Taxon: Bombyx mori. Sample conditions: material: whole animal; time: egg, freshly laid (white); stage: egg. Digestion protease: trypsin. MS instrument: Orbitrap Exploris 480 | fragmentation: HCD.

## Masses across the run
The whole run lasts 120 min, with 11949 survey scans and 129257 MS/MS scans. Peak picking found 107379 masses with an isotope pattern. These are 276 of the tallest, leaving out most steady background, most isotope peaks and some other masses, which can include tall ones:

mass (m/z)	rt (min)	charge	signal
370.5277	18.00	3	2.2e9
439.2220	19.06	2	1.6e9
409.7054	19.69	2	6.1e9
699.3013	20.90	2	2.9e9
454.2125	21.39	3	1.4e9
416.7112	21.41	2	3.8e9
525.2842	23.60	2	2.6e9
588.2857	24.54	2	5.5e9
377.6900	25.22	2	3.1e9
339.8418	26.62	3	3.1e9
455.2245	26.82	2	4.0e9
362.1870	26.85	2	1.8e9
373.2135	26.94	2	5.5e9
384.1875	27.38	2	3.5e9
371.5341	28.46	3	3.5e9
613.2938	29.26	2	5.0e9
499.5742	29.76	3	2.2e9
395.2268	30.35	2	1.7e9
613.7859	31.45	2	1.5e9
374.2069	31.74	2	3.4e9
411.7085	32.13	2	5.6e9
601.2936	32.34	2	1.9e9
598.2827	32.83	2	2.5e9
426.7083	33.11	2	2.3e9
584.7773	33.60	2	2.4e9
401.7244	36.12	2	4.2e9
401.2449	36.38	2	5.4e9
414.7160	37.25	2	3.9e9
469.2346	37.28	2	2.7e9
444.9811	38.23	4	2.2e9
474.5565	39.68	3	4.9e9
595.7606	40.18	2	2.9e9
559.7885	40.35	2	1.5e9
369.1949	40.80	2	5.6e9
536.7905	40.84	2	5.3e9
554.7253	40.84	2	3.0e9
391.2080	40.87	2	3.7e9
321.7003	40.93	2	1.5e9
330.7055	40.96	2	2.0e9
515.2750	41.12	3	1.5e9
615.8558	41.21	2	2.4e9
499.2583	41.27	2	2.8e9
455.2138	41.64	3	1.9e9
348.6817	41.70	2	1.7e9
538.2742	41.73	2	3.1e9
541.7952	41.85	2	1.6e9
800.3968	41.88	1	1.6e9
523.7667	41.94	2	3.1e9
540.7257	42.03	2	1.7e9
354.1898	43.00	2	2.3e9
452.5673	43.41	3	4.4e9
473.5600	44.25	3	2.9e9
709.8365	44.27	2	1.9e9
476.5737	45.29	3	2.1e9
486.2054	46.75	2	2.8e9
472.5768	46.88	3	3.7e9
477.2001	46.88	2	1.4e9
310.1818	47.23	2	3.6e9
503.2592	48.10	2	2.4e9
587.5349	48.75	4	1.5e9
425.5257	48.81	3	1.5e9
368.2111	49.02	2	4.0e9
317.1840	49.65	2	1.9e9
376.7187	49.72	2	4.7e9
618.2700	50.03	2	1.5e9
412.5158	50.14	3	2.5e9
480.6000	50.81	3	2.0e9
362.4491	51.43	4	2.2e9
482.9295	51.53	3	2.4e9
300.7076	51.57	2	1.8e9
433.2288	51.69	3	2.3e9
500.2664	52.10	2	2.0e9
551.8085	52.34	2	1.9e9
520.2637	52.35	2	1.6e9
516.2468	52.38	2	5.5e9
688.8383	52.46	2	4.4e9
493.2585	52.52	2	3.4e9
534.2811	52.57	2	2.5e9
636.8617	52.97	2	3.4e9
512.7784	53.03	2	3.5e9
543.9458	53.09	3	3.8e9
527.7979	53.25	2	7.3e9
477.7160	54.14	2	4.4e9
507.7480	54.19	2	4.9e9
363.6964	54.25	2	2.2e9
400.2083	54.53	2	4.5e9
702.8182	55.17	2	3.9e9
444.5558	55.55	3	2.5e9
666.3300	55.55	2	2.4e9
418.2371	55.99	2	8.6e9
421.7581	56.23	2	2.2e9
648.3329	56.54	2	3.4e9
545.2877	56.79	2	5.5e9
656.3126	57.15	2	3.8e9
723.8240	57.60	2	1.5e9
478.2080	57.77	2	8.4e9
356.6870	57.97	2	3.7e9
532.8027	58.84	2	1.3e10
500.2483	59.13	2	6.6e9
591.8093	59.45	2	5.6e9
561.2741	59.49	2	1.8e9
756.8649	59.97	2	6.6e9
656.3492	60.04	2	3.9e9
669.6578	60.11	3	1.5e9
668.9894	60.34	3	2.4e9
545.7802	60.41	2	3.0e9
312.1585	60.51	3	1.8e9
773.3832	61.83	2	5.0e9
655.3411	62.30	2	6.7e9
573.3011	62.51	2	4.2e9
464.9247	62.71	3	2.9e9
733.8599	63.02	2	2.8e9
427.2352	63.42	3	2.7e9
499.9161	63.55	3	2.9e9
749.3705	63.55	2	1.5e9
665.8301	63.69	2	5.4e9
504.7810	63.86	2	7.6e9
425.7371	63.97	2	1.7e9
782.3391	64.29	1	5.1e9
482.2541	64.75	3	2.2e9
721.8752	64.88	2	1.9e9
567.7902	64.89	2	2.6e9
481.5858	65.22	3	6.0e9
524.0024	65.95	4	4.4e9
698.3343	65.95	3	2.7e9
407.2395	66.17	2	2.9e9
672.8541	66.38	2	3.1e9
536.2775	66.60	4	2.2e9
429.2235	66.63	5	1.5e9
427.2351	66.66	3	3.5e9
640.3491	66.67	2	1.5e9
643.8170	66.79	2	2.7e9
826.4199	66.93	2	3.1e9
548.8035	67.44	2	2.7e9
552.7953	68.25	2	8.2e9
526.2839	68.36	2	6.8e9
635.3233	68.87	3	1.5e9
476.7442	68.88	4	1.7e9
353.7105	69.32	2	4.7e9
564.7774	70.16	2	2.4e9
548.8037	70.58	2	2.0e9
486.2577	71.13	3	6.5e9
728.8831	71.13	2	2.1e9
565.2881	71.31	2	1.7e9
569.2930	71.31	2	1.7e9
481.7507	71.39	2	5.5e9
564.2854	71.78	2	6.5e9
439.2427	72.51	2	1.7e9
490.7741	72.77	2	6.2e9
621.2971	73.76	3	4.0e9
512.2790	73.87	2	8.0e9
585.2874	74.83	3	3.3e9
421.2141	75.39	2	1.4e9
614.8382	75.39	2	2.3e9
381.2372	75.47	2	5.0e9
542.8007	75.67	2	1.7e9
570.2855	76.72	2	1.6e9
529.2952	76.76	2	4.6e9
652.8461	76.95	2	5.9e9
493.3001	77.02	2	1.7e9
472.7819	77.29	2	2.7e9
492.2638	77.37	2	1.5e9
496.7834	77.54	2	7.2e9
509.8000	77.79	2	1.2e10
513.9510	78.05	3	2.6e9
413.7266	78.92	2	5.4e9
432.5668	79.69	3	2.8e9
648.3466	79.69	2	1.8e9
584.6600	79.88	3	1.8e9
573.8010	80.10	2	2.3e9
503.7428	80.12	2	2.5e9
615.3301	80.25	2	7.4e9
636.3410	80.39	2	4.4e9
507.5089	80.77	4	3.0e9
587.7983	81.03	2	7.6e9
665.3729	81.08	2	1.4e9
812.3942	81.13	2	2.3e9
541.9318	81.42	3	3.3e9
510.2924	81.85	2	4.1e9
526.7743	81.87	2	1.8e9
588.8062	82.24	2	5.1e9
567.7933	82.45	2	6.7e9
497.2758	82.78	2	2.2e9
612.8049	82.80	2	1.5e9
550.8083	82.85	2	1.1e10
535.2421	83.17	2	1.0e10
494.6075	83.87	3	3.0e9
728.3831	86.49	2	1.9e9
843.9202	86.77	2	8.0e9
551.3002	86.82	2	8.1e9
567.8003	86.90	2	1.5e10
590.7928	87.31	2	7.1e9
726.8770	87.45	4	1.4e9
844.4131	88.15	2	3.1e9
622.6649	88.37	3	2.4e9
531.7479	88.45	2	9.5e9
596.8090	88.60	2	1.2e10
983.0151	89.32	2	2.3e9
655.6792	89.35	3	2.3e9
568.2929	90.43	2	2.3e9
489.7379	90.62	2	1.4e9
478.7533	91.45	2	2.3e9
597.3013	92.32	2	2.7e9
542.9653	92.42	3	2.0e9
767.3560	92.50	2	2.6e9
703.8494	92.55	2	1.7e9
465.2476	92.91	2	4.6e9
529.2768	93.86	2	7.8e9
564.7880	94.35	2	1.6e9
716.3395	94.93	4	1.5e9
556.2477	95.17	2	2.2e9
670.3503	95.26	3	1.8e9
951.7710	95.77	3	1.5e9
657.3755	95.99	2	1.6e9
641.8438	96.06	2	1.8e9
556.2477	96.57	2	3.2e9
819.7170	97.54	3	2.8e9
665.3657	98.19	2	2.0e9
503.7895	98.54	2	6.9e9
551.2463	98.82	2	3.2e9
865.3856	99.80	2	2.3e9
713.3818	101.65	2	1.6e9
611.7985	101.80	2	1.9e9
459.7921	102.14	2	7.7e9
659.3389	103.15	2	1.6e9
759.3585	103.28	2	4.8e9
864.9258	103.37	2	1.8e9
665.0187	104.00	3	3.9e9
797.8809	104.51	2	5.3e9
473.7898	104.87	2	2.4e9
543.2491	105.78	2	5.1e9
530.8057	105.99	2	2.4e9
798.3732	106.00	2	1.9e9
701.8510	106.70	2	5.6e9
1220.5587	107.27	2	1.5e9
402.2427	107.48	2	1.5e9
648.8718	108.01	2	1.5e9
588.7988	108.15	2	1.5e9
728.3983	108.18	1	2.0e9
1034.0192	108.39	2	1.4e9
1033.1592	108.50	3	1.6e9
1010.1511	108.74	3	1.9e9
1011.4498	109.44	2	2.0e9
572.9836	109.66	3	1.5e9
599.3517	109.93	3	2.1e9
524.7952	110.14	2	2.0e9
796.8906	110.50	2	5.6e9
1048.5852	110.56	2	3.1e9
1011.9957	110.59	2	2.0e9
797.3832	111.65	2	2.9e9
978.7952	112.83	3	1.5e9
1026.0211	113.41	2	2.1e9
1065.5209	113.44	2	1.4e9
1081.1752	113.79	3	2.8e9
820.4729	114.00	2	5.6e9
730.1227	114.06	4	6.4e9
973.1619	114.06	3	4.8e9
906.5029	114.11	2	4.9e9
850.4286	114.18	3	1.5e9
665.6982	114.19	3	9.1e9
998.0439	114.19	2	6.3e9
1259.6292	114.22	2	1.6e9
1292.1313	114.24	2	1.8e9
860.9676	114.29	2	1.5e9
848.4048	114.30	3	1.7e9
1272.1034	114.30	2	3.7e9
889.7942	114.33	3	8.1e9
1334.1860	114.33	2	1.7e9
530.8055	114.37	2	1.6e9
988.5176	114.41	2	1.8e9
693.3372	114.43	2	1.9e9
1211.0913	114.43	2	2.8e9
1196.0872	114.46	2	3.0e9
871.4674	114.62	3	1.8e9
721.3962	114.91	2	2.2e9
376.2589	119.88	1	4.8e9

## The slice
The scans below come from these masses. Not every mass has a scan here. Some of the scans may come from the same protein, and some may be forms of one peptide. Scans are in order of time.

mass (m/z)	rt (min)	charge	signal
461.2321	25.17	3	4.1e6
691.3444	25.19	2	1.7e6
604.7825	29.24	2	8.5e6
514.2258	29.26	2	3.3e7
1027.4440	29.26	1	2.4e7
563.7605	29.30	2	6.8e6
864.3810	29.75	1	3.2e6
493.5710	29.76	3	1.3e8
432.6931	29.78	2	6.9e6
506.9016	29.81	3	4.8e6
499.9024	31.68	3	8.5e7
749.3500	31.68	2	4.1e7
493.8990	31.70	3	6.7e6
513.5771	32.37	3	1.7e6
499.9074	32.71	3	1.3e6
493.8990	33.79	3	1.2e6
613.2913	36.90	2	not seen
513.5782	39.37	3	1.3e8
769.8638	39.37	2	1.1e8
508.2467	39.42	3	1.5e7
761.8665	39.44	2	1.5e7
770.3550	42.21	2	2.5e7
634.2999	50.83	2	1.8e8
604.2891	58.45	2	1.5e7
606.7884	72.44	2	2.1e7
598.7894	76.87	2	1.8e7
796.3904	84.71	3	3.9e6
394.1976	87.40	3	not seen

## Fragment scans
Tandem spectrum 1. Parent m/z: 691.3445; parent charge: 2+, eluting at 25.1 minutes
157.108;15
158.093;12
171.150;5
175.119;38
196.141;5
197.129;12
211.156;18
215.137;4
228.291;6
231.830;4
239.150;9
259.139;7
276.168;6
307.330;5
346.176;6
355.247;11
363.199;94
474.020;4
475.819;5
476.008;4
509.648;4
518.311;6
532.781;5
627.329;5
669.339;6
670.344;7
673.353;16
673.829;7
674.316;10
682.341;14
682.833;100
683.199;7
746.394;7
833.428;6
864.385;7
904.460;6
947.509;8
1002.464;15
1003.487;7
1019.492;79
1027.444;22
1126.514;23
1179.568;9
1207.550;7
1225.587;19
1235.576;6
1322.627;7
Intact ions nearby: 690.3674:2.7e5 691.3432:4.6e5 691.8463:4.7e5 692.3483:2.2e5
Ion assignments:
| m/z | ion |
|---|---|
| 175.12 | y1 |
| 276.17 | y2 |
| 363.20 | y3 |
| 864.39 | y9 |
| 1027.44 | y10 |
| 1126.51 | y11 |
| 1225.59 | y12 |
| 355.25 | b3 |
| 518.31 | b4 |
| 746.39 | b7 |
| 833.43 | b8 |
| 904.46 | b9 |
| 1019.49 | b10 |
| 157.11 | y1-H2O |
| 158.09 | y1-NH3 |
| 259.14 | y2-NH3 |
| 346.18 | y3-NH3 |
| 239.15 | b2-NH3 |
| 1002.46 | b10-NH3 |
| 682.34 | p-H2O++ |
| 682.83 | p-NH3++ |
Match: RVVYGGNSADSTR
P(correct): 99%
Protein: Low molecular mass lipoprotein PBMHP-12 (P09335)

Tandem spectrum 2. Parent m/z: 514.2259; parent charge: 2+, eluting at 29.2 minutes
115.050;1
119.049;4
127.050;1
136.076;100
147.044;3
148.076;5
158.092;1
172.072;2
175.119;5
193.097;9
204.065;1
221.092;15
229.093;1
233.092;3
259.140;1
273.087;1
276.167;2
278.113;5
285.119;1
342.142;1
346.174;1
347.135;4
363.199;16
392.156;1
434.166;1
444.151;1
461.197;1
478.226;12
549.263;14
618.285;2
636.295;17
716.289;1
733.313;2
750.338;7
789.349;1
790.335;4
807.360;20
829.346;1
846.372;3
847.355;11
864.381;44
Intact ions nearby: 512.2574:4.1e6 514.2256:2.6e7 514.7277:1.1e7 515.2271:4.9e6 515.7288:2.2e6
Relative to scan 1, the neutral mass is about 354.24 Da lighter. Shared peaks include that scan's y1, y2, y3 and y9. Moved by the same mass: scan 1's b7 to 392.16 (b4 here).
Ion assignments:
| m/z | ion |
|---|---|
| 175.12 | y1 |
| 276.17 | y2 |
| 363.20 | y3 |
| 478.23 | y4 |
| 549.26 | y5 |
| 636.30 | y6 |
| 750.34 | y7 |
| 807.36 | y8 |
| 864.38 | y9 |
| 221.09 | b2 |
| 278.11 | b3 |
| 392.16 | b4 |
| 158.09 | y1-NH3 |
| 259.14 | y2-NH3 |
| 346.17 | y3-NH3 |
| 461.20 | y4-NH3 |
| 618.29 | y6-H2O |
| 733.31 | y7-NH3 |
| 789.35 | y8-H2O |
| 790.34 | y8-NH3 |
| 846.37 | y9-H2O |
| 847.36 | y9-NH3 |
| 193.10 | a2 |
| 115.05 | internal GG |
| 172.07 | internal GN |
| 229.09 | internal GGN |
| 136.08 | immonium Y |
Match: YGGNSADSTR
P(correct): 99%
Protein: Low molecular mass lipoprotein PBMHP-12 (P09335)

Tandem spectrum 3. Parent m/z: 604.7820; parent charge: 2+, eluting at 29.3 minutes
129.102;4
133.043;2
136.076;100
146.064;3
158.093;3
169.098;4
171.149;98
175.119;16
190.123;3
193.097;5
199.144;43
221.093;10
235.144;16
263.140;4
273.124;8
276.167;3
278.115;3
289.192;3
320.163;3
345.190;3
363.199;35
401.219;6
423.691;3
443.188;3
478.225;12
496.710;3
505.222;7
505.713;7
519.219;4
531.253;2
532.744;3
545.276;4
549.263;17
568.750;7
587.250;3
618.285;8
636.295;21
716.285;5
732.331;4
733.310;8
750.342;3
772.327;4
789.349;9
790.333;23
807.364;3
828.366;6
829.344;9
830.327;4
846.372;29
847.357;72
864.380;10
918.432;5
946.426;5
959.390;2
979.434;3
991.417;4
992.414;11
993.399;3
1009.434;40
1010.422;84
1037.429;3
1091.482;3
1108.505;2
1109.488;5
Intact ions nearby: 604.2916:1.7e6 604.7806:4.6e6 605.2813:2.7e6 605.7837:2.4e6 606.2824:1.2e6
Ion assignments: no assignments
Match: no confident match

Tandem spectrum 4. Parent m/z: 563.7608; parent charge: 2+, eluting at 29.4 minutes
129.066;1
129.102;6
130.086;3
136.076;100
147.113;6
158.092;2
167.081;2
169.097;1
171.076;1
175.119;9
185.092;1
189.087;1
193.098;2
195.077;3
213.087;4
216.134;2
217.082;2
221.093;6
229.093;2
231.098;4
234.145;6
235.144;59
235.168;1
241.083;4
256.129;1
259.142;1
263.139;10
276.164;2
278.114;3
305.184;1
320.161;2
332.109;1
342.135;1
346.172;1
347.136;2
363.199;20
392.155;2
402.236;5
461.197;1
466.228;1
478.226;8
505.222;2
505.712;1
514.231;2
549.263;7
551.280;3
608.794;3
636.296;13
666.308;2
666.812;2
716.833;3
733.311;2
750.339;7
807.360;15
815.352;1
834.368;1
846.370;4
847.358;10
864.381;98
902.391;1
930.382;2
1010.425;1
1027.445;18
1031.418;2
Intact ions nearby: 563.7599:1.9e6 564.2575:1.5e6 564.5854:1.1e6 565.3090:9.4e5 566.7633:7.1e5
Relative to scan 2, the neutral mass is about 99.07 Da heavier. Recurring here: scan 2's y2, y3, y4, y5, y6, y7, y8 and y9. Moved by the same mass: that scan's b2 to 320.16 (b3 here).
Ion assignments:
| m/z | ion |
|---|---|
| 175.12 | y1 |
| 276.16 | y2 |
| 363.20 | y3 |
| 478.23 | y4 |
| 549.26 | y5 |
| 636.30 | y6 |
| 750.34 | y7 |
| 807.36 | y8 |
| 864.38 | y9 |
| 1027.45 | y10 |
| 514.23 | y10++ |
| 263.14 | b2 |
| 320.16 | b3 |
| 158.09 | y1-NH3 |
| 259.14 | y2-NH3 |
| 346.17 | y3-NH3 |
| 461.20 | y4-NH3 |
| 733.31 | y7-NH3 |
| 846.37 | y9-H2O |
| 847.36 | y9-NH3 |
| 1010.43 | y10-NH3 |
| 505.22 | y10-H2O++ |
| 505.71 | y10-NH3++ |
| 235.14 | a2 |
| 171.08 | internal ST-H2O |
| 189.09 | internal ST |
| 193.10 | internal YG-CO |
| 221.09 | internal YG |
| 229.09 | internal GGN |
| 278.11 | internal YGG |
| 392.16 | internal YGGN |
| 136.08 | immonium Y |
Match: VYGGNSADSTR
P(correct): 99%
Protein: Low molecular mass lipoprotein PBMHP-12 (P09335)

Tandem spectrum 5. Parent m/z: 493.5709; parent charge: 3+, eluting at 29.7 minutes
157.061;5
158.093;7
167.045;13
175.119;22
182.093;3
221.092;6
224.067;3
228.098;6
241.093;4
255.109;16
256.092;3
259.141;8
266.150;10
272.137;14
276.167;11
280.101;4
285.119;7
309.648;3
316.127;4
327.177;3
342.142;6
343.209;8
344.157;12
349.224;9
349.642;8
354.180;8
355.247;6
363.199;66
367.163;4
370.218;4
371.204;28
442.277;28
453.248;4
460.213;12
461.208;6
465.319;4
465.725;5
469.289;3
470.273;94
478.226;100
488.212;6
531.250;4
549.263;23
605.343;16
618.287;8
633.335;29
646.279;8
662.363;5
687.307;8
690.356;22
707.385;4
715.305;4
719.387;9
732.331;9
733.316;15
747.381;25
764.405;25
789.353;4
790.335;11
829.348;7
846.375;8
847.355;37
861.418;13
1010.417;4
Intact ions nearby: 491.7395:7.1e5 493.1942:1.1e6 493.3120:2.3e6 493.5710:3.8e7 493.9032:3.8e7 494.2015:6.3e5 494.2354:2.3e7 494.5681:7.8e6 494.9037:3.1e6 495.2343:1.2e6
Against scan 1, the neutral mass is about 97.02 Da heavier. Recurring here: scan 1's y1, y2 and y3.
Ion assignments:
| m/z | ion |
|---|---|
| 175.12 | y1 |
| 276.17 | y2 |
| 363.20 | y3 |
| 478.23 | y4 |
| 549.26 | y5 |
| 618.29 | y6 |
| 309.65 | y6++ |
| 732.33 | y7 |
| 789.35 | y8 |
| 846.38 | y9 |
| 272.14 | b2 |
| 371.20 | b3 |
| 470.27 | b4 |
| 633.34 | b5 |
| 690.36 | b6 |
| 747.38 | b7 |
| 861.42 | b8 |
| 465.73 | b9++ |
| 158.09 | y1-NH3 |
| 259.14 | y2-NH3 |
| 460.21 | y4-H2O |
| 461.21 | y4-NH3 |
| 531.25 | y5-H2O |
| 715.31 | y7-NH3 |
| 829.35 | y9-NH3 |
| 255.11 | b2-NH3 |
| 354.18 | b3-NH3 |
| 453.25 | b4-NH3 |
| 343.21 | a3 |
| 442.28 | a4 |
| 605.34 | a5 |
| 662.36 | a6 |
| 719.39 | a7 |
| 221.09 | internal YG |
| 241.09 | internal GNS(-18.01) |
| 256.09 | internal S(-18.01)AD |
| 355.25 | internal RVV |
Match: DRVVYGGNS(-18.01)ADSTR
P(correct): 90%
Protein: Low molecular mass lipoprotein PBMHP-12 (P09335)

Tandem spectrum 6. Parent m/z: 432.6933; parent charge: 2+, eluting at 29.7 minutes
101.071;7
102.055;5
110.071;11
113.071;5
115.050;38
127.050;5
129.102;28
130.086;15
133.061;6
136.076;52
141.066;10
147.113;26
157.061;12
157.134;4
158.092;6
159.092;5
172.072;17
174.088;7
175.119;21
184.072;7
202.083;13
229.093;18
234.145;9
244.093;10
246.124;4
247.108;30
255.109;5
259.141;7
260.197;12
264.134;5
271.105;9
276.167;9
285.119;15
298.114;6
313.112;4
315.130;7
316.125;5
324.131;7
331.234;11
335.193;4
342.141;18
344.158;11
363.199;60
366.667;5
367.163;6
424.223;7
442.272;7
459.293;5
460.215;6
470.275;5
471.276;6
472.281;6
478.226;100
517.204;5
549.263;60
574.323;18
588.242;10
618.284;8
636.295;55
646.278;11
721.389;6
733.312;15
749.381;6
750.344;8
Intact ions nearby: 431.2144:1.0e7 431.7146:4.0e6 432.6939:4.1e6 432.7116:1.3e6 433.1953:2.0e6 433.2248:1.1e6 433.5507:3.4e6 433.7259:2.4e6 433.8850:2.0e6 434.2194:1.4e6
Against scan 2, the neutral mass is about 163.07 Da lighter. The peaks in common include scan 2's y1, y2, y3, y4, y5, y6 and y7. Shifted by that mass: scan 2's b3 to 115.05 (b2 here), b4 to 229.09 (b3 here).
Ion assignments:
| m/z | ion |
|---|---|
| 175.12 | y1 |
| 276.17 | y2 |
| 363.20 | y3 |
| 478.23 | y4 |
| 549.26 | y5 |
| 636.30 | y6 |
| 750.34 | y7 |
| 115.05 | b2 |
| 229.09 | b3 |
| 316.13 | b4 |
| 158.09 | y1-NH3 |
| 259.14 | y2-NH3 |
| 460.22 | y4-H2O |
| 618.28 | y6-H2O |
| 733.31 | y7-NH3 |
| 366.67 | y7-H2O++ |
| 367.16 | y7-NH3++ |
| 298.11 | b4-H2O |
| 172.07 | internal GN |
| 174.09 | internal NS-CO |
| 184.07 | internal NS-H2O |
| 202.08 | internal NS |
Match: GGNSADSTR
P(correct): 99%
Protein: Low molecular mass lipoprotein PBMHP-12 (P09335)

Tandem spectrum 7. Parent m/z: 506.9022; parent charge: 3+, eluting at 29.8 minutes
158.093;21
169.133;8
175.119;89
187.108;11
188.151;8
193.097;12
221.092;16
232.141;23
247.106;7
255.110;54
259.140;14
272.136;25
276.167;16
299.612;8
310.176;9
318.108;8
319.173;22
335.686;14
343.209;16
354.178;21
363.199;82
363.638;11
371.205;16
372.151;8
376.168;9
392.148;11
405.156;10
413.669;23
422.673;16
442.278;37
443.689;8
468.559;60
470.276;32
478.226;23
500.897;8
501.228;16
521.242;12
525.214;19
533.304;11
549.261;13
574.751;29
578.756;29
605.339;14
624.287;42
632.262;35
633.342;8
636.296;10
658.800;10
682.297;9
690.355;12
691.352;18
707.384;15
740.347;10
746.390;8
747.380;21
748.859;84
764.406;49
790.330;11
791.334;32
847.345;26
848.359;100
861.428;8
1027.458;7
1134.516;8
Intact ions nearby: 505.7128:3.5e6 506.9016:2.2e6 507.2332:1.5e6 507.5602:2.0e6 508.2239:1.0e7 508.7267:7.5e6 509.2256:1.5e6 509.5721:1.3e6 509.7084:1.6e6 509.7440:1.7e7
Ion assignments: no assignments
Match: no peptide assigned

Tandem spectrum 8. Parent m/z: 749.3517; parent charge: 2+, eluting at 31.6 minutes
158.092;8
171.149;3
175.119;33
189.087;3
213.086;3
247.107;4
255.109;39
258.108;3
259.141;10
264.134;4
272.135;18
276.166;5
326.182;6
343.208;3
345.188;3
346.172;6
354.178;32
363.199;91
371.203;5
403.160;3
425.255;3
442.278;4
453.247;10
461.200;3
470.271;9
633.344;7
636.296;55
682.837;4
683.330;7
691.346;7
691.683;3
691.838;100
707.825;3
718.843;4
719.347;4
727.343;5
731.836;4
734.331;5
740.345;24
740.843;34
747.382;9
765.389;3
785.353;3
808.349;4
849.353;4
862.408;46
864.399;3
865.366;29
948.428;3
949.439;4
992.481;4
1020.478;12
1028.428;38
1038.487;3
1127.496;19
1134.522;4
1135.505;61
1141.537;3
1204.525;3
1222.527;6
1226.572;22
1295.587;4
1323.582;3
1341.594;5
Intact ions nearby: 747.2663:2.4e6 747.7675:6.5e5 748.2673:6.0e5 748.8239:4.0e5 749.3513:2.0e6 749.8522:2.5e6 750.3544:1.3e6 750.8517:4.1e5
Relative to scan 5, this peptide measures about 19.00 Da heavier. Shared peaks include that scan's b2, b3, b4, b7, y1, y2 and y3. Shifted by that mass: scan 5's y8 to 808.35, y9 to 865.37.
Ion assignments:
| m/z | ion |
|---|---|
| 175.12 | y1 |
| 276.17 | y2 |
| 363.20 | y3 |
| 636.30 | y6 |
| 808.35 | y8 |
| 865.37 | y9 |
| 1028.43 | y10 |
| 1127.50 | y11 |
| 1226.57 | y12 |
| 691.84 | y13++ |
| 272.14 | b2 |
| 371.20 | b3 |
| 470.27 | b4 |
| 747.38 | b7 |
| 862.41 | b8 |
| 949.44 | b9 |
| 1020.48 | b10 |
| 1135.51 | b11 |
| 1222.53 | b12 |
| 1323.58 | b13 |
| 158.09 | y1-NH3 |
| 259.14 | y2-NH3 |
| 345.19 | y3-H2O |
| 346.17 | y3-NH3 |
| 461.20 | y4-NH3 |
| 682.84 | y13-H2O++ |
| 683.33 | y13-NH3++ |
| 255.11 | b2-NH3 |
| 354.18 | b3-NH3 |
| 453.25 | b4-NH3 |
| 1204.53 | b12-H2O |
| 343.21 | a3 |
| 442.28 | a4 |
| 992.48 | a10 |
| 1295.59 | a13 |
| 740.35 | p-H2O++ |
| 740.84 | p-NH3++ |
| 189.09 | internal ST |
Match: DRVVYGGN(+0.98)SADSTR
P(correct): 99%
Protein: Low molecular mass lipoprotein PBMHP-12 (P09335)

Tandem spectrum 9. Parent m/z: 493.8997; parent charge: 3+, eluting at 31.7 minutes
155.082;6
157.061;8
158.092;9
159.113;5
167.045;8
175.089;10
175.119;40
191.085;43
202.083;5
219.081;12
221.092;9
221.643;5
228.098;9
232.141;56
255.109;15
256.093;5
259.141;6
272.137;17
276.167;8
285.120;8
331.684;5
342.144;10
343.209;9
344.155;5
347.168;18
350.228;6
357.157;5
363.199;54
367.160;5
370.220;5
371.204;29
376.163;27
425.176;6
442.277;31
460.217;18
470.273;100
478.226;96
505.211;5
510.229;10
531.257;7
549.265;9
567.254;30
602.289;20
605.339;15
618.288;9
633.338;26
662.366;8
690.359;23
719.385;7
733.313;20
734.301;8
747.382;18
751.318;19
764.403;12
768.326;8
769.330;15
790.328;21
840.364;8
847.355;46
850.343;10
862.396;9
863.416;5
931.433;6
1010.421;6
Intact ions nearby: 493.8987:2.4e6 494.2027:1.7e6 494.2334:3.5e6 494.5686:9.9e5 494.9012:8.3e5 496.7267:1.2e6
Against scan 5, the neutral mass is about 0.99 Da heavier. Recurring here: scan 5's b5, b6, b7, y1, y2, y3, y4 and y5. Moved by the same mass: that scan's y7 to 733.31, y8 to 790.33, y9 to 847.36.
Ion assignments:
| m/z | ion |
|---|---|
| 175.12 | y1 |
| 276.17 | y2 |
| 363.20 | y3 |
| 478.23 | y4 |
| 549.27 | y5 |
| 733.31 | y7 |
| 367.16 | y7++ |
| 790.33 | y8 |
| 847.36 | y9 |
| 1010.42 | y10 |
| 272.14 | b2 |
| 371.20 | b3 |
| 470.27 | b4 |
| 633.34 | b5 |
| 690.36 | b6 |
| 747.38 | b7 |
| 931.43 | b9 |
| 158.09 | y1-NH3 |
| 259.14 | y2-NH3 |
| 460.22 | y4-H2O |
| 531.26 | y5-H2O |
| 618.29 | y6-H2O |
| 255.11 | b2-NH3 |
| 343.21 | a3 |
| 442.28 | a4 |
| 605.34 | a5 |
| 662.37 | a6 |
| 719.39 | a7 |
| 221.09 | internal YG |
| 256.09 | internal N(-17.03)SA |
Match: DRVVYGGN(-17.03)SADSTR
P(correct): 75%
Also possible: something else [25%]
Protein: Low molecular mass lipoprotein PBMHP-12 (P09335), if the peptide is right

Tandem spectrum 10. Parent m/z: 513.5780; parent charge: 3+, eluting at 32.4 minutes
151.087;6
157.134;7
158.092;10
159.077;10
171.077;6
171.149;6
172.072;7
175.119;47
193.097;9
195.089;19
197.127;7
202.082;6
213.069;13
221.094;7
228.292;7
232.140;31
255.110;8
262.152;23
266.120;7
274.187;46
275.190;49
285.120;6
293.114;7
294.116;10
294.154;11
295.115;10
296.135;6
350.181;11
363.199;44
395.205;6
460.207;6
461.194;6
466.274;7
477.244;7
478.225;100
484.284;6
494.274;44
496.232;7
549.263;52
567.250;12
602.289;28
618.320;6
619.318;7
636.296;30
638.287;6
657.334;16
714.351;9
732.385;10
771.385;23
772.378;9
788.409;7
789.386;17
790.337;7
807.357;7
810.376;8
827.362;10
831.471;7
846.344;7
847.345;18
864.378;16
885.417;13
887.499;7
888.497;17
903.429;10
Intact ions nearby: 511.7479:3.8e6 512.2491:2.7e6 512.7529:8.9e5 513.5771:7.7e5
Compared with scan 8, this peptide measures about 41.02 Da heavier. Shared peaks include scan 8's y1, y3 and y6. Moved by the same mass: that scan's b8 to 903.43.
Ion assignments:
| m/z | ion |
|---|---|
| 175.12 | y1 |
| 363.20 | y3 |
| 478.23 | y4 |
| 549.26 | y5 |
| 636.30 | y6 |
| 807.36 | y8 |
| 864.38 | y9 |
| 789.39 | b7 |
| 395.21 | b7++ |
| 903.43 | b8 |
| 158.09 | y1-NH3 |
| 460.21 | y4-H2O |
| 461.19 | y4-NH3 |
| 790.34 | y8-NH3 |
| 847.35 | y9-NH3 |
| 296.14 | b2-H2O |
| 494.27 | b4-H2O |
| 657.33 | b5-H2O |
| 714.35 | b6-H2O |
| 771.39 | b7-H2O |
| 885.42 | b8-H2O |
| 159.08 | internal SA |
| 172.07 | internal GN |
| 193.10 | internal YG-CO |
| 202.08 | internal NS |
| 221.09 | internal YG |
Match: (+42.01)-DRVVYGGNSADSTR
P(correct): 80%
Also possible: something else [20%]
Protein: Low molecular mass lipoprotein PBMHP-12 (P09335), if the peptide is right

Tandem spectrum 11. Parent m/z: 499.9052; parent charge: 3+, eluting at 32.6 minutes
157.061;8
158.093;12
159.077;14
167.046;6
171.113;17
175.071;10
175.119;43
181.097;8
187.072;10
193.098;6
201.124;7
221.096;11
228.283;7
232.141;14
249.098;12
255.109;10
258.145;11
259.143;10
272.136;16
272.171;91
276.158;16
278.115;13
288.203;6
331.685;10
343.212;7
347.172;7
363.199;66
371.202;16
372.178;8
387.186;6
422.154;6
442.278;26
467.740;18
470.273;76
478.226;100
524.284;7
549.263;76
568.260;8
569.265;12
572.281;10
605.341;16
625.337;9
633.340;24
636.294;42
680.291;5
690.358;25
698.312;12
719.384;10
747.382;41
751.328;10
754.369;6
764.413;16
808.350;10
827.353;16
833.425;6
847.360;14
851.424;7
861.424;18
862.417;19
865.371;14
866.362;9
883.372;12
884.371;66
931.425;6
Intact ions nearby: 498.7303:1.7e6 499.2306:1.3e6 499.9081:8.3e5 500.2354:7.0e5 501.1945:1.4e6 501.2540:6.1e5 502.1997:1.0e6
The same neutral mass as scan 8, in a different charge state. The peaks in common include that scan's b4, b7, b8, y1, y3, y6, y8 and y9.
Ion assignments:
| m/z | ion |
|---|---|
| 175.12 | y1 |
| 363.20 | y3 |
| 478.23 | y4 |
| 549.26 | y5 |
| 636.29 | y6 |
| 751.33 | y7 |
| 808.35 | y8 |
| 865.37 | y9 |
| 272.14 | b2 |
| 371.20 | b3 |
| 470.27 | b4 |
| 633.34 | b5 |
| 690.36 | b6 |
| 747.38 | b7 |
| 862.42 | b8 |
| 568.26 | b11++ |
| 158.09 | y1-NH3 |
| 259.14 | y2-NH3 |
| 847.36 | y9-H2O |
| 255.11 | b2-NH3 |
| 931.43 | b9-H2O |
| 343.21 | a3 |
| 442.28 | a4 |
| 605.34 | a5 |
| 719.38 | a7 |
| 159.08 | internal SA |
| 187.07 | internal AD |
| 278.12 | internal YGG |
Match: DRVVYGGN(+0.98)SADSTR
P(correct): 98%
Protein: Low molecular mass lipoprotein PBMHP-12 (P09335)

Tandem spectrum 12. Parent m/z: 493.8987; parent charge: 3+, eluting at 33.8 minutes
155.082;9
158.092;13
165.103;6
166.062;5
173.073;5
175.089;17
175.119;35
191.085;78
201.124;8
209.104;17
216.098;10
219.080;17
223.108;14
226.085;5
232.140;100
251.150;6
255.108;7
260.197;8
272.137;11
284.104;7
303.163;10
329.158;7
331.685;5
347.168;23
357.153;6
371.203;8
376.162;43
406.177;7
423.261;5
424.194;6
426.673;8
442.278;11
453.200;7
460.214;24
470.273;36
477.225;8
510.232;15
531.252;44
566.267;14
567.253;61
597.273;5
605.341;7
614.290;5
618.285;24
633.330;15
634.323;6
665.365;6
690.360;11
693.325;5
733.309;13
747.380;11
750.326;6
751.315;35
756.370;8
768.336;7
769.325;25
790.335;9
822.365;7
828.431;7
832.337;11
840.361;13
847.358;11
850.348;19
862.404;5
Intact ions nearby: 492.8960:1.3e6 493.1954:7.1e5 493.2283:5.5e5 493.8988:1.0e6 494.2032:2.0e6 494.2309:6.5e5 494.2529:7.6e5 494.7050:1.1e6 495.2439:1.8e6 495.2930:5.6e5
Against scan 5, the neutral mass is about 0.98 Da heavier. The peaks in common include that scan's b2, b3, b4, b5, b6, b7 and y1. Moved by the same mass: that scan's y7 to 733.31, y8 to 790.34, y9 to 847.36.
Ion assignments:
| m/z | ion |
|---|---|
| 175.12 | y1 |
| 733.31 | y7 |
| 790.34 | y8 |
| 847.36 | y9 |
| 272.14 | b2 |
| 371.20 | b3 |
| 470.27 | b4 |
| 633.33 | b5 |
| 690.36 | b6 |
| 747.38 | b7 |
| 158.09 | y1-NH3 |
| 460.21 | y4-H2O |
| 531.25 | y5-H2O |
| 618.29 | y6-H2O |
| 255.11 | b2-NH3 |
| 442.28 | a4 |
| 605.34 | a5 |
Match: DRVVYGGN(-17.03)SADSTR
P(correct): 75%
Also possible: something else [25%]
Protein: Low molecular mass lipoprotein PBMHP-12 (P09335), if the peptide is right

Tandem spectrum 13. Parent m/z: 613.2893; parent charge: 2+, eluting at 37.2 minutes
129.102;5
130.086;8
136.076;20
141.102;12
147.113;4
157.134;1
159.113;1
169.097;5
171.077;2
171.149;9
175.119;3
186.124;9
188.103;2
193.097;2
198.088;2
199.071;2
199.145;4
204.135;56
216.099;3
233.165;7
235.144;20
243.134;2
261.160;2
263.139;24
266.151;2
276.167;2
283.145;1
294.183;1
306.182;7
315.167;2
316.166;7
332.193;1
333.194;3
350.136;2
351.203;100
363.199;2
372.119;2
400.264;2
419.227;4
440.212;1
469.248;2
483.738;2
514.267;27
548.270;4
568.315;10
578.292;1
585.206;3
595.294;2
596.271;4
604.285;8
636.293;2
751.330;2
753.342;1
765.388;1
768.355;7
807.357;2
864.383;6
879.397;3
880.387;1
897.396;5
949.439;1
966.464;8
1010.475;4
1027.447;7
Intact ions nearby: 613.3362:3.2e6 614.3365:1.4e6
Relative to scan 4, this peptide measures about 99.06 Da heavier. Shared peaks include scan 4's y1, y2, y3, y6, y8, y9 and y10. Moved by the same mass: scan 4's b3 to 419.23 (b4 here).
Ion assignments:
| m/z | ion |
|---|---|
| 175.12 | y1 |
| 276.17 | y2 |
| 363.20 | y3 |
| 636.29 | y6 |
| 807.36 | y8 |
| 864.38 | y9 |
| 1027.45 | y10 |
| 199.15 | b2 |
| 419.23 | b4 |
| 171.15 | a2 |
| 604.29 | p-H2O++ |
| 136.08 | immonium Y |
Match: VVYGGNSADSTR
P(correct): 90%
Protein: Low molecular mass lipoprotein PBMHP-12 (P09335)

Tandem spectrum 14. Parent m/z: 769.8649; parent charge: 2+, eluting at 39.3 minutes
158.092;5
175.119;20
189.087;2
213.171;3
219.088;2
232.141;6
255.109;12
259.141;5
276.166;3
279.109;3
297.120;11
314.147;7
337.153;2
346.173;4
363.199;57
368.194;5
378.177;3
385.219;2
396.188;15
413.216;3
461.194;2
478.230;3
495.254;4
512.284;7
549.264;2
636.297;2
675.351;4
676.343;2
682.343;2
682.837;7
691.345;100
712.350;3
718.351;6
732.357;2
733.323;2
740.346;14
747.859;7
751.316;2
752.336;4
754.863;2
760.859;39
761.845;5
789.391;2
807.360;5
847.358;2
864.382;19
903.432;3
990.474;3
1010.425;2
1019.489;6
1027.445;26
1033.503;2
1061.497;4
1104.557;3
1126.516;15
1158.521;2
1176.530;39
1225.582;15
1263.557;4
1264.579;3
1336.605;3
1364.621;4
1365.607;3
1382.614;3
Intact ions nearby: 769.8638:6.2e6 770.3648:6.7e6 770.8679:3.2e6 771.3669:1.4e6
Relative to scan 11, this peptide measures about 41.02 Da heavier. The peaks in common include that scan's y1, y3, y4, y5 and y6. Shifted by that mass: scan 11's b8 to 903.43.
Ion assignments:
| m/z | ion |
|---|---|
| 175.12 | y1 |
| 276.17 | y2 |
| 363.20 | y3 |
| 478.23 | y4 |
| 549.26 | y5 |
| 636.30 | y6 |
| 807.36 | y8 |
| 864.38 | y9 |
| 1027.45 | y10 |
| 1126.52 | y11 |
| 1225.58 | y12 |
| 691.35 | y13++ |
| 314.15 | b2 |
| 413.22 | b3 |
| 512.28 | b4 |
| 675.35 | b5 |
| 789.39 | b7 |
| 903.43 | b8 |
| 990.47 | b9 |
| 1061.50 | b10 |
| 1176.53 | b11 |
| 1263.56 | b12 |
| 1364.62 | b13 |
| 158.09 | y1-NH3 |
| 259.14 | y2-NH3 |
| 346.17 | y3-NH3 |
| 461.19 | y4-NH3 |
| 847.36 | y9-NH3 |
| 1010.43 | y10-NH3 |
| 682.34 | y13-H2O++ |
| 682.84 | y13-NH3++ |
| 297.12 | b2-NH3 |
| 396.19 | b3-NH3 |
| 495.25 | b4-NH3 |
| 1158.52 | b11-H2O |
| 385.22 | a3 |
| 1033.50 | a10 |
| 760.86 | p-H2O++ |
| 189.09 | internal ST |
Match: (+42.01)-DRVVYGGNSADSTR
P(correct): 85%
Also possible: something else [15%]
Protein: Low molecular mass lipoprotein PBMHP-12 (P09335)

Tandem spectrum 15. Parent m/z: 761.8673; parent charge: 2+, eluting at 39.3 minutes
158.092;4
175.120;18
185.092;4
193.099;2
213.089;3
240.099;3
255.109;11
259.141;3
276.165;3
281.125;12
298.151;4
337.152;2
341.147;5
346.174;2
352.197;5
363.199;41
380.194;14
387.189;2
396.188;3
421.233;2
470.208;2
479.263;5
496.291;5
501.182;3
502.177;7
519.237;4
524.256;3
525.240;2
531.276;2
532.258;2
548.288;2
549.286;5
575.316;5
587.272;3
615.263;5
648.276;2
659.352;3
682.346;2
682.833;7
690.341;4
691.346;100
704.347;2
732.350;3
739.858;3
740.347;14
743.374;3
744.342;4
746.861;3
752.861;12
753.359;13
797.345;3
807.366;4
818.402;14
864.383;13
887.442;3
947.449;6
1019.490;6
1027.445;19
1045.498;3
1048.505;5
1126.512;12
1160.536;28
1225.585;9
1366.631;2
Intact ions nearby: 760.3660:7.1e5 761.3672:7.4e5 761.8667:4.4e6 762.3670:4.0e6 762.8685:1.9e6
Relative to scan 14, the neutral mass is about 16.00 Da lighter. The peaks in common include that scan's y2, y3, y8, y9, y10, y11, y12 and y13++. Shifted by that mass: that scan's b2 to 298.15, b4 to 496.29, b5 to 659.35, b8 to 887.44, b11 to 1160.54.
Ion assignments:
| m/z | ion |
|---|---|
| 175.12 | y1 |
| 276.17 | y2 |
| 363.20 | y3 |
| 807.37 | y8 |
| 864.38 | y9 |
| 1027.45 | y10 |
| 1126.51 | y11 |
| 1225.59 | y12 |
| 691.35 | y13++ |
| 298.15 | b2 |
| 496.29 | b4 |
| 659.35 | b5 |
| 887.44 | b8 |
| 1160.54 | b11 |
| 158.09 | y1-NH3 |
| 259.14 | y2-NH3 |
| 346.17 | y3-NH3 |
| 682.35 | y13-H2O++ |
| 682.83 | y13-NH3++ |
| 281.13 | b2-NH3 |
| 380.19 | b3-NH3 |
| 479.26 | b4-NH3 |
| 752.86 | p-H2O++ |
| 753.36 | p-NH3++ |
Match: (+26.02)-DRVVYGGNSADSTR
P(correct): 85%
Also possible: something else [15%]
Protein: Low molecular mass lipoprotein PBMHP-12 (P09335)

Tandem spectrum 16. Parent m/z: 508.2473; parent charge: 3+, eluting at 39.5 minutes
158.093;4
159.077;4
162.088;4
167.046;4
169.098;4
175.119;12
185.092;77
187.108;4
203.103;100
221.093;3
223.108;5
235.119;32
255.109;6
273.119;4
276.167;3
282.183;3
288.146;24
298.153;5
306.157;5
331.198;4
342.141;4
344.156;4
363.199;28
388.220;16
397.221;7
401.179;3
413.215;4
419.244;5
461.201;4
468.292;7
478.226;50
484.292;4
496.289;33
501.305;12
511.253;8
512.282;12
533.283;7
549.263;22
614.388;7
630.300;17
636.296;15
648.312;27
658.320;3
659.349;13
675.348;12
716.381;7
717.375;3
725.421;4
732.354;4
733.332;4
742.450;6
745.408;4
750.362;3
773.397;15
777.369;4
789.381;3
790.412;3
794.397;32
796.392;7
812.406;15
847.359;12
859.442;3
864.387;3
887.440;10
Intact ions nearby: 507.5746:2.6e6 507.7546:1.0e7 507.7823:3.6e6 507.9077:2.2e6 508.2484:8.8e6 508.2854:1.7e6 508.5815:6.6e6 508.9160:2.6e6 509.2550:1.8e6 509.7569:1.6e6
Same neutral mass as scan 15, at another charge and at about the same time. Recurring here: scan 15's b2, b4, b5, b8, y1, y2, y3 and y9.
Ion assignments:
| m/z | ion |
|---|---|
| 175.12 | y1 |
| 276.17 | y2 |
| 363.20 | y3 |
| 478.23 | y4 |
| 549.26 | y5 |
| 636.30 | y6 |
| 864.39 | y9 |
| 298.15 | b2 |
| 397.22 | b3 |
| 496.29 | b4 |
| 659.35 | b5 |
| 716.38 | b6 |
| 773.40 | b7 |
| 887.44 | b8 |
| 158.09 | y1-NH3 |
| 461.20 | y4-NH3 |
| 847.36 | y9-NH3 |
| 468.29 | a4 |
| 859.44 | a8 |
| 255.11 | internal NSA-H2O |
| 273.12 | internal NSA |
Match: (+26.02)-DRVVYGGNSADSTR
P(correct): 70%
Also possible: something else [30%]
Protein: Low molecular mass lipoprotein PBMHP-12 (P09335), if the peptide is right

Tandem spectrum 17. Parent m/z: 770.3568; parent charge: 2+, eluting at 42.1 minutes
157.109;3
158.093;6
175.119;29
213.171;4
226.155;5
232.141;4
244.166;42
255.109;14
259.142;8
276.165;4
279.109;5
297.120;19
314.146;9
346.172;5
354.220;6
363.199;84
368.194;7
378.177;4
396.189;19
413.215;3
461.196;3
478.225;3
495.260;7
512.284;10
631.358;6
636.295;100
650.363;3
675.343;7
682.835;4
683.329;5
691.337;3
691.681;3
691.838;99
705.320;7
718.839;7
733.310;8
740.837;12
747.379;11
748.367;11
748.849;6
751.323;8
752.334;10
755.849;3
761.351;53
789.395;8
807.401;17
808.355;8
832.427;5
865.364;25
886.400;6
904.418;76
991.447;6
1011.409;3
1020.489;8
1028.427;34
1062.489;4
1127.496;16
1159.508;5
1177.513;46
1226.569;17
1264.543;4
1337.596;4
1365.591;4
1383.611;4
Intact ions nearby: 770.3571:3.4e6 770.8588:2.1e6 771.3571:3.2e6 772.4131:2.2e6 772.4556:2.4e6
Ion assignments: no assignments
Match: not identified

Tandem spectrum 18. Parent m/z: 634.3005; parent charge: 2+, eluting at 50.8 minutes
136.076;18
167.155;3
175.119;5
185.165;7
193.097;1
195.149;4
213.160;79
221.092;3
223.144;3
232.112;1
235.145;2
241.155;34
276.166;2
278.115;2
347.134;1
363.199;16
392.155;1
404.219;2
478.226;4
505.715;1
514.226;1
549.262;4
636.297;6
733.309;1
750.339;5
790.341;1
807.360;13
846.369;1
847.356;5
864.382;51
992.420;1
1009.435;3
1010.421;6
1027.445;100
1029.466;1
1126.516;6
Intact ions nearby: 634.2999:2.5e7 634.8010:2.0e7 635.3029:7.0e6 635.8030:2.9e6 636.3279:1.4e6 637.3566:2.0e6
Against scan 13, this peptide measures about 42.02 Da heavier. Recurring here: that scan's y1, y2, y3, y6, y8, y9 and y10.
Ion assignments:
| m/z | ion |
|---|---|
| 175.12 | y1 |
| 276.17 | y2 |
| 363.20 | y3 |
| 478.23 | y4 |
| 549.26 | y5 |
| 636.30 | y6 |
| 750.34 | y7 |
| 807.36 | y8 |
| 864.38 | y9 |
| 1027.45 | y10 |
| 514.23 | y10++ |
| 1126.52 | y11 |
| 241.16 | b2 |
| 404.22 | b3 |
| 733.31 | y7-NH3 |
| 790.34 | y8-NH3 |
| 846.37 | y9-H2O |
| 847.36 | y9-NH3 |
| 1009.44 | y10-H2O |
| 1010.42 | y10-NH3 |
| 505.72 | y10-NH3++ |
| 223.14 | b2-H2O |
| 213.16 | a2 |
| 193.10 | internal YG-CO |
| 221.09 | internal YG |
| 278.12 | internal YGG |
| 392.16 | internal YGGN |
| 136.08 | immonium Y |
Match: (+42.01)-VVYGGNSADSTR
P(correct): 75%
Also possible: something else [25%]
Protein: Low molecular mass lipoprotein PBMHP-12 (P09335), if the peptide is right

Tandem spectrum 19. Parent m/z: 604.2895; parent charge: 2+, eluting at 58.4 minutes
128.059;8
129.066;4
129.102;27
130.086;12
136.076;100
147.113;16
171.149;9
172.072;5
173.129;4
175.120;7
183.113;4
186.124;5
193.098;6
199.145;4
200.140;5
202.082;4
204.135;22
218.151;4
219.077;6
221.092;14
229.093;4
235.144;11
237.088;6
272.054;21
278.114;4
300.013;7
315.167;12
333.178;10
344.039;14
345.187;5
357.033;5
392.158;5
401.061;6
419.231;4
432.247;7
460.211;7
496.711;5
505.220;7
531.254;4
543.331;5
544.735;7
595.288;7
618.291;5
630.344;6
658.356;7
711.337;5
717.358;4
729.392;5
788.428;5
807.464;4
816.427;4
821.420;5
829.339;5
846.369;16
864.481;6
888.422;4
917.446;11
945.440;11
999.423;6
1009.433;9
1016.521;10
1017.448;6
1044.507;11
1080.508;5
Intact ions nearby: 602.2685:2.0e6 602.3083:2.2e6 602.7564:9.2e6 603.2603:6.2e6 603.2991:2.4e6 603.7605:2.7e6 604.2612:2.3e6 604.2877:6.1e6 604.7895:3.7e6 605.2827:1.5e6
Ion assignments:
| m/z | ion |
|---|---|
| 175.12 | y1 |
| 345.19 | y3 |
| 460.21 | y4 |
| 531.25 | y5 |
| 618.29 | y6 |
| 846.37 | y9 |
| 1009.43 | y10 |
| 505.22 | y10++ |
| 199.15 | b2 |
| 419.23 | b4 |
| 829.34 | y9-NH3 |
| 496.71 | y10-NH3++ |
| 171.15 | a2 |
| 595.29 | p-H2O++ |
| 229.09 | internal GGN |
| 278.11 | internal YGG |
| 392.16 | internal YGGN |
| 136.08 | immonium Y |
Match: VVYGGNSADST(-18.01)R
P(correct): 40%
Also possible: VVYGGNSADS(-18.01)TR [40%]; VVYGGNSAD(-18.01)STR [5%]
Positional isomers that this scan does not fully resolve.
Protein: Low molecular mass lipoprotein PBMHP-12 (P09335)

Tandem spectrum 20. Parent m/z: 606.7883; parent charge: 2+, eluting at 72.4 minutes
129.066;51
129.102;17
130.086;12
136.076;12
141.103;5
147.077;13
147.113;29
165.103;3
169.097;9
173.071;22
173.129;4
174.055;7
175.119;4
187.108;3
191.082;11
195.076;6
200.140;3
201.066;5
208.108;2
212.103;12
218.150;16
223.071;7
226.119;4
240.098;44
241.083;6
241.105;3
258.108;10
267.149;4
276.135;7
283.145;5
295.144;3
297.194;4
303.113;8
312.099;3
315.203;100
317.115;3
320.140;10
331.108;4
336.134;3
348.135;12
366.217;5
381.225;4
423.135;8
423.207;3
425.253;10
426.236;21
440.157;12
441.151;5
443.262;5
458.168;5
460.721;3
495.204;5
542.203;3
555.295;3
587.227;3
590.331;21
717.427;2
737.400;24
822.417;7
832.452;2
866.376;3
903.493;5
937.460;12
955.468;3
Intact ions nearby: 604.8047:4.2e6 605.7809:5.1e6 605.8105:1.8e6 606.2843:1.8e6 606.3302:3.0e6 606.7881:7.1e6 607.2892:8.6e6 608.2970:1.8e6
Ion assignments:
| m/z | ion |
|---|---|
| 147.11 | y1 |
| 218.15 | y2 |
| 315.20 | y3 |
| 443.26 | y4 |
| 590.33 | y5 |
| 737.40 | y6 |
| 955.47 | y7 |
| 258.11 | b2 |
| 129.10 | y1-H2O |
| 130.09 | y1-NH3 |
| 200.14 | y2-H2O |
| 297.19 | y3-H2O |
| 425.25 | y4-H2O |
| 426.24 | y4-NH3 |
| 240.10 | b2-H2O |
| 241.08 | b2-NH3 |
| 458.17 | b3-H2O |
| 141.10 | internal PA-CO |
| 169.10 | internal PA |
| 226.12 | internal QP |
| 267.15 | internal FF-CO |
| 276.14 | internal FQ |
| 295.14 | internal FF |
Match: EQW(+31.99)FFQPAK
P(correct): 90%
Protein: Low molecular mass lipoprotein PBMHP-12 (P09335)

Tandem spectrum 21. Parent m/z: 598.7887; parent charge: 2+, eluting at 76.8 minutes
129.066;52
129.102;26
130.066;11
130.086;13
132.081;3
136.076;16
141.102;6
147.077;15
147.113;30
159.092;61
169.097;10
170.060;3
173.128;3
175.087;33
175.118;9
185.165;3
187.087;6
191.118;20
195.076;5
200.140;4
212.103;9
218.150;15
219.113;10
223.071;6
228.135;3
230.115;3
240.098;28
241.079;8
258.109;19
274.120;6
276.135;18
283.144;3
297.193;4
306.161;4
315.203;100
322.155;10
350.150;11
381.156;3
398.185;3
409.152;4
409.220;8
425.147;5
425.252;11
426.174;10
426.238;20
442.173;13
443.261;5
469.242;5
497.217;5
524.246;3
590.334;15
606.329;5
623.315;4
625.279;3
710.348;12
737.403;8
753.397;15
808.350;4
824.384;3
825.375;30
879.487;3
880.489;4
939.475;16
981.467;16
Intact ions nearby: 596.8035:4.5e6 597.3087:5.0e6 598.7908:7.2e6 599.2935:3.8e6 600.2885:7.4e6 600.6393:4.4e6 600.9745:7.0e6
Relative to scan 20, this peptide measures about 16.00 Da lighter. Shared peaks include that scan's b2, y1, y2, y3, y4, y5 and y6. Shifted by that mass: that scan's y7 to 939.48.
Ion assignments:
| m/z | ion |
|---|---|
| 147.11 | y1 |
| 218.15 | y2 |
| 315.20 | y3 |
| 443.26 | y4 |
| 590.33 | y5 |
| 737.40 | y6 |
| 939.48 | y7 |
| 258.11 | b2 |
| 129.10 | y1-H2O |
| 130.09 | y1-NH3 |
| 200.14 | y2-H2O |
| 297.19 | y3-H2O |
| 425.25 | y4-H2O |
| 426.24 | y4-NH3 |
| 240.10 | b2-H2O |
| 442.17 | b3-H2O |
| 230.12 | a2 |
| 141.10 | internal PA-CO |
| 169.10 | internal PA |
| 276.14 | internal FQ |
| 322.16 | internal W(+15.99)F-CO |
| 350.15 | internal W(+15.99)F |
| 497.22 | internal W(+15.99)FF |
| 625.28 | internal QW(+15.99)FF |
| 159.09 | immonium W |
Match: EQW(+15.99)FFQPAK
P(correct): 70%
Also possible: something else [30%]
Protein: Low molecular mass lipoprotein PBMHP-12 (P09335), if the peptide is right

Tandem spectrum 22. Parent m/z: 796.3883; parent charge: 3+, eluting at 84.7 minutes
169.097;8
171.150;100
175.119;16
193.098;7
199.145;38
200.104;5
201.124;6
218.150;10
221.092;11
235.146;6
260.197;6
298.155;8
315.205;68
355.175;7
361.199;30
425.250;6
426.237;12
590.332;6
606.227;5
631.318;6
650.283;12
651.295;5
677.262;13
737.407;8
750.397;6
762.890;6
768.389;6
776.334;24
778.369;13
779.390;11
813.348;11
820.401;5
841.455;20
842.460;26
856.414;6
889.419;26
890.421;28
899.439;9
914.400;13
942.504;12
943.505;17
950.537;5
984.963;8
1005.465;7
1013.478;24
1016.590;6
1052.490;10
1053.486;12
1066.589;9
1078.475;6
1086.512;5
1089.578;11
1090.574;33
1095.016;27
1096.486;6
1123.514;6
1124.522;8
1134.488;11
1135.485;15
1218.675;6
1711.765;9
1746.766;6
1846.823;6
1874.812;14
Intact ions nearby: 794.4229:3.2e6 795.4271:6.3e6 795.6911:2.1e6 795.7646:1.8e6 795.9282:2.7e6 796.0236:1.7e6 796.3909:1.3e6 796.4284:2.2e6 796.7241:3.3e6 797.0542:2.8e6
Against scan 20, the neutral mass is about 1174.58 Da heavier. The peaks in common include that scan's y2, y3, y5 and y6.
Ion assignments:
| m/z | ion |
|---|---|
| 218.15 | y2 |
| 315.21 | y3 |
| 590.33 | y5 |
| 737.41 | y6 |
| 762.89 | y12++ |
| 820.40 | y13++ |
| 899.44 | y15++ |
| 984.96 | y17++ |
| 1013.48 | y18++ |
| 1095.02 | y19++ |
| 199.15 | b2 |
| 201.12 | y2-NH3 |
| 425.25 | y4-H2O |
| 426.24 | y4-NH3 |
| 1086.51 | y19-NH3++ |
| 890.42 | b16-H2O++ |
| 171.15 | a2 |
| 169.10 | internal PA |
| 193.10 | internal YG-CO |
| 221.09 | internal YG |
Match: VVYGGNSADSTREQWFFQPAK
P(correct): 99%
Protein: Low molecular mass lipoprotein PBMHP-12 (P09335)

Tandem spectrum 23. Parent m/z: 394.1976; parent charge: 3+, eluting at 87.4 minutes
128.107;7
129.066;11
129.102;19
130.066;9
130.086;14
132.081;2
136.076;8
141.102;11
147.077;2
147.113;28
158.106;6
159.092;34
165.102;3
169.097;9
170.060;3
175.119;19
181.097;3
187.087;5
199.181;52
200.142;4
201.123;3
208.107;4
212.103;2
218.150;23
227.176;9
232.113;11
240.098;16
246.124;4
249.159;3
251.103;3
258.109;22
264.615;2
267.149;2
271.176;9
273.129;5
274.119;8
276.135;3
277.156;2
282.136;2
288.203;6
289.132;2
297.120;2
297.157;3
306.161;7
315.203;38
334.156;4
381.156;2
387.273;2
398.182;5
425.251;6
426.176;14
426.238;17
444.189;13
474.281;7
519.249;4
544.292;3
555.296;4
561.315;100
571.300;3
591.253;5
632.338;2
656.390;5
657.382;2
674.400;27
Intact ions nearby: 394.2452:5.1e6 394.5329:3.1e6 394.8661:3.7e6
Relative to scan 20, the neutral mass is about 31.99 Da lighter. The peaks in common include scan 20's b2, y1, y2 and y3.
Ion assignments:
| m/z | ion |
|---|---|
| 147.11 | y1 |
| 218.15 | y2 |
| 315.20 | y3 |
| 158.11 | y3++ |
| 258.11 | b2 |
| 444.19 | b3 |
| 591.25 | b4 |
| 129.10 | y1-H2O |
| 130.09 | y1-NH3 |
| 200.14 | y2-H2O |
| 201.12 | y2-NH3 |
| 425.25 | y4-H2O |
| 426.24 | y4-NH3 |
| 240.10 | b2-H2O |
| 426.18 | b3-H2O |
| 297.16 | internal QPA |
| 159.09 | immonium W |
Match: EQWFFQPAK
P(correct): 99%
Protein: Low molecular mass lipoprotein PBMHP-12 (P09335)

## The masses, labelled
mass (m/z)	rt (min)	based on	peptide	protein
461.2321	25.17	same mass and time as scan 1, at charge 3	RVVYGGNSADSTR	Low molecular mass lipoprotein PBMHP-12 (P09335)
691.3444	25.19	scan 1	RVVYGGNSADSTR	Low molecular mass lipoprotein PBMHP-12 (P09335)
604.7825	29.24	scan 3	unknown	-
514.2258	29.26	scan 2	YGGNSADSTR	Low molecular mass lipoprotein PBMHP-12 (P09335)
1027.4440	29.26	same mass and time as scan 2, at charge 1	YGGNSADSTR	Low molecular mass lipoprotein PBMHP-12 (P09335)
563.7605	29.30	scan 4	VYGGNSADSTR	Low molecular mass lipoprotein PBMHP-12 (P09335)
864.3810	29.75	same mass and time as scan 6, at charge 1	GGNSADSTR	Low molecular mass lipoprotein PBMHP-12 (P09335)
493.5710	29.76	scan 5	DRVVYGGNS(-18.01)ADSTR	Low molecular mass lipoprotein PBMHP-12 (P09335)
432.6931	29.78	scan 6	GGNSADSTR	Low molecular mass lipoprotein PBMHP-12 (P09335)
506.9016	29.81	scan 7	unknown	-
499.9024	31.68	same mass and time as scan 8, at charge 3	DRVVYGGN(+0.98)SADSTR	Low molecular mass lipoprotein PBMHP-12 (P09335)
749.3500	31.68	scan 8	DRVVYGGN(+0.98)SADSTR	Low molecular mass lipoprotein PBMHP-12 (P09335)
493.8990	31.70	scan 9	DRVVYGGN(-17.03)SADSTR (uncertain)	Low molecular mass lipoprotein PBMHP-12 (P09335), if the peptide is right
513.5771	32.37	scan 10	(+42.01)-DRVVYGGNSADSTR (uncertain)	Low molecular mass lipoprotein PBMHP-12 (P09335), if the peptide is right
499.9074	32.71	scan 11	DRVVYGGN(+0.98)SADSTR	Low molecular mass lipoprotein PBMHP-12 (P09335)
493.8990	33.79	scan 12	DRVVYGGN(-17.03)SADSTR (uncertain)	Low molecular mass lipoprotein PBMHP-12 (P09335), if the peptide is right
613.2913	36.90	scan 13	VVYGGNSADSTR	Low molecular mass lipoprotein PBMHP-12 (P09335)
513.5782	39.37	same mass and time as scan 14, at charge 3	(+42.01)-DRVVYGGNSADSTR	Low molecular mass lipoprotein PBMHP-12 (P09335)
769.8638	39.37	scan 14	(+42.01)-DRVVYGGNSADSTR	Low molecular mass lipoprotein PBMHP-12 (P09335)
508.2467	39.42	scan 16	(+26.02)-DRVVYGGNSADSTR (uncertain)	Low molecular mass lipoprotein PBMHP-12 (P09335), if the peptide is right
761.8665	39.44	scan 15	(+26.02)-DRVVYGGNSADSTR	Low molecular mass lipoprotein PBMHP-12 (P09335)
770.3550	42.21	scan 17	unknown	-
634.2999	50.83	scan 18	(+42.01)-VVYGGNSADSTR (uncertain)	Low molecular mass lipoprotein PBMHP-12 (P09335), if the peptide is right
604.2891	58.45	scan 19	VVYGGNSADST(-18.01)R (site uncertain)	Low molecular mass lipoprotein PBMHP-12 (P09335)
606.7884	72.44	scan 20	EQW(+31.99)FFQPAK	Low molecular mass lipoprotein PBMHP-12 (P09335)
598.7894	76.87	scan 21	EQW(+15.99)FFQPAK (uncertain)	Low molecular mass lipoprotein PBMHP-12 (P09335), if the peptide is right
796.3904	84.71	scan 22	VVYGGNSADSTREQWFFQPAK	Low molecular mass lipoprotein PBMHP-12 (P09335)
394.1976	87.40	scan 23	EQWFFQPAK	Low molecular mass lipoprotein PBMHP-12 (P09335)

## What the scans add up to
- Scans 1, 2, 4, 5, 6, 8, 11, 13, 14, 15, 19, 20, 22 and 23: 8 peptides of Low molecular mass lipoprotein PBMHP-12 (P09335). These scans cover residues 189-211 of its 264 residues. Scans 9, 10, 12, 16, 18 and 21 may belong here too.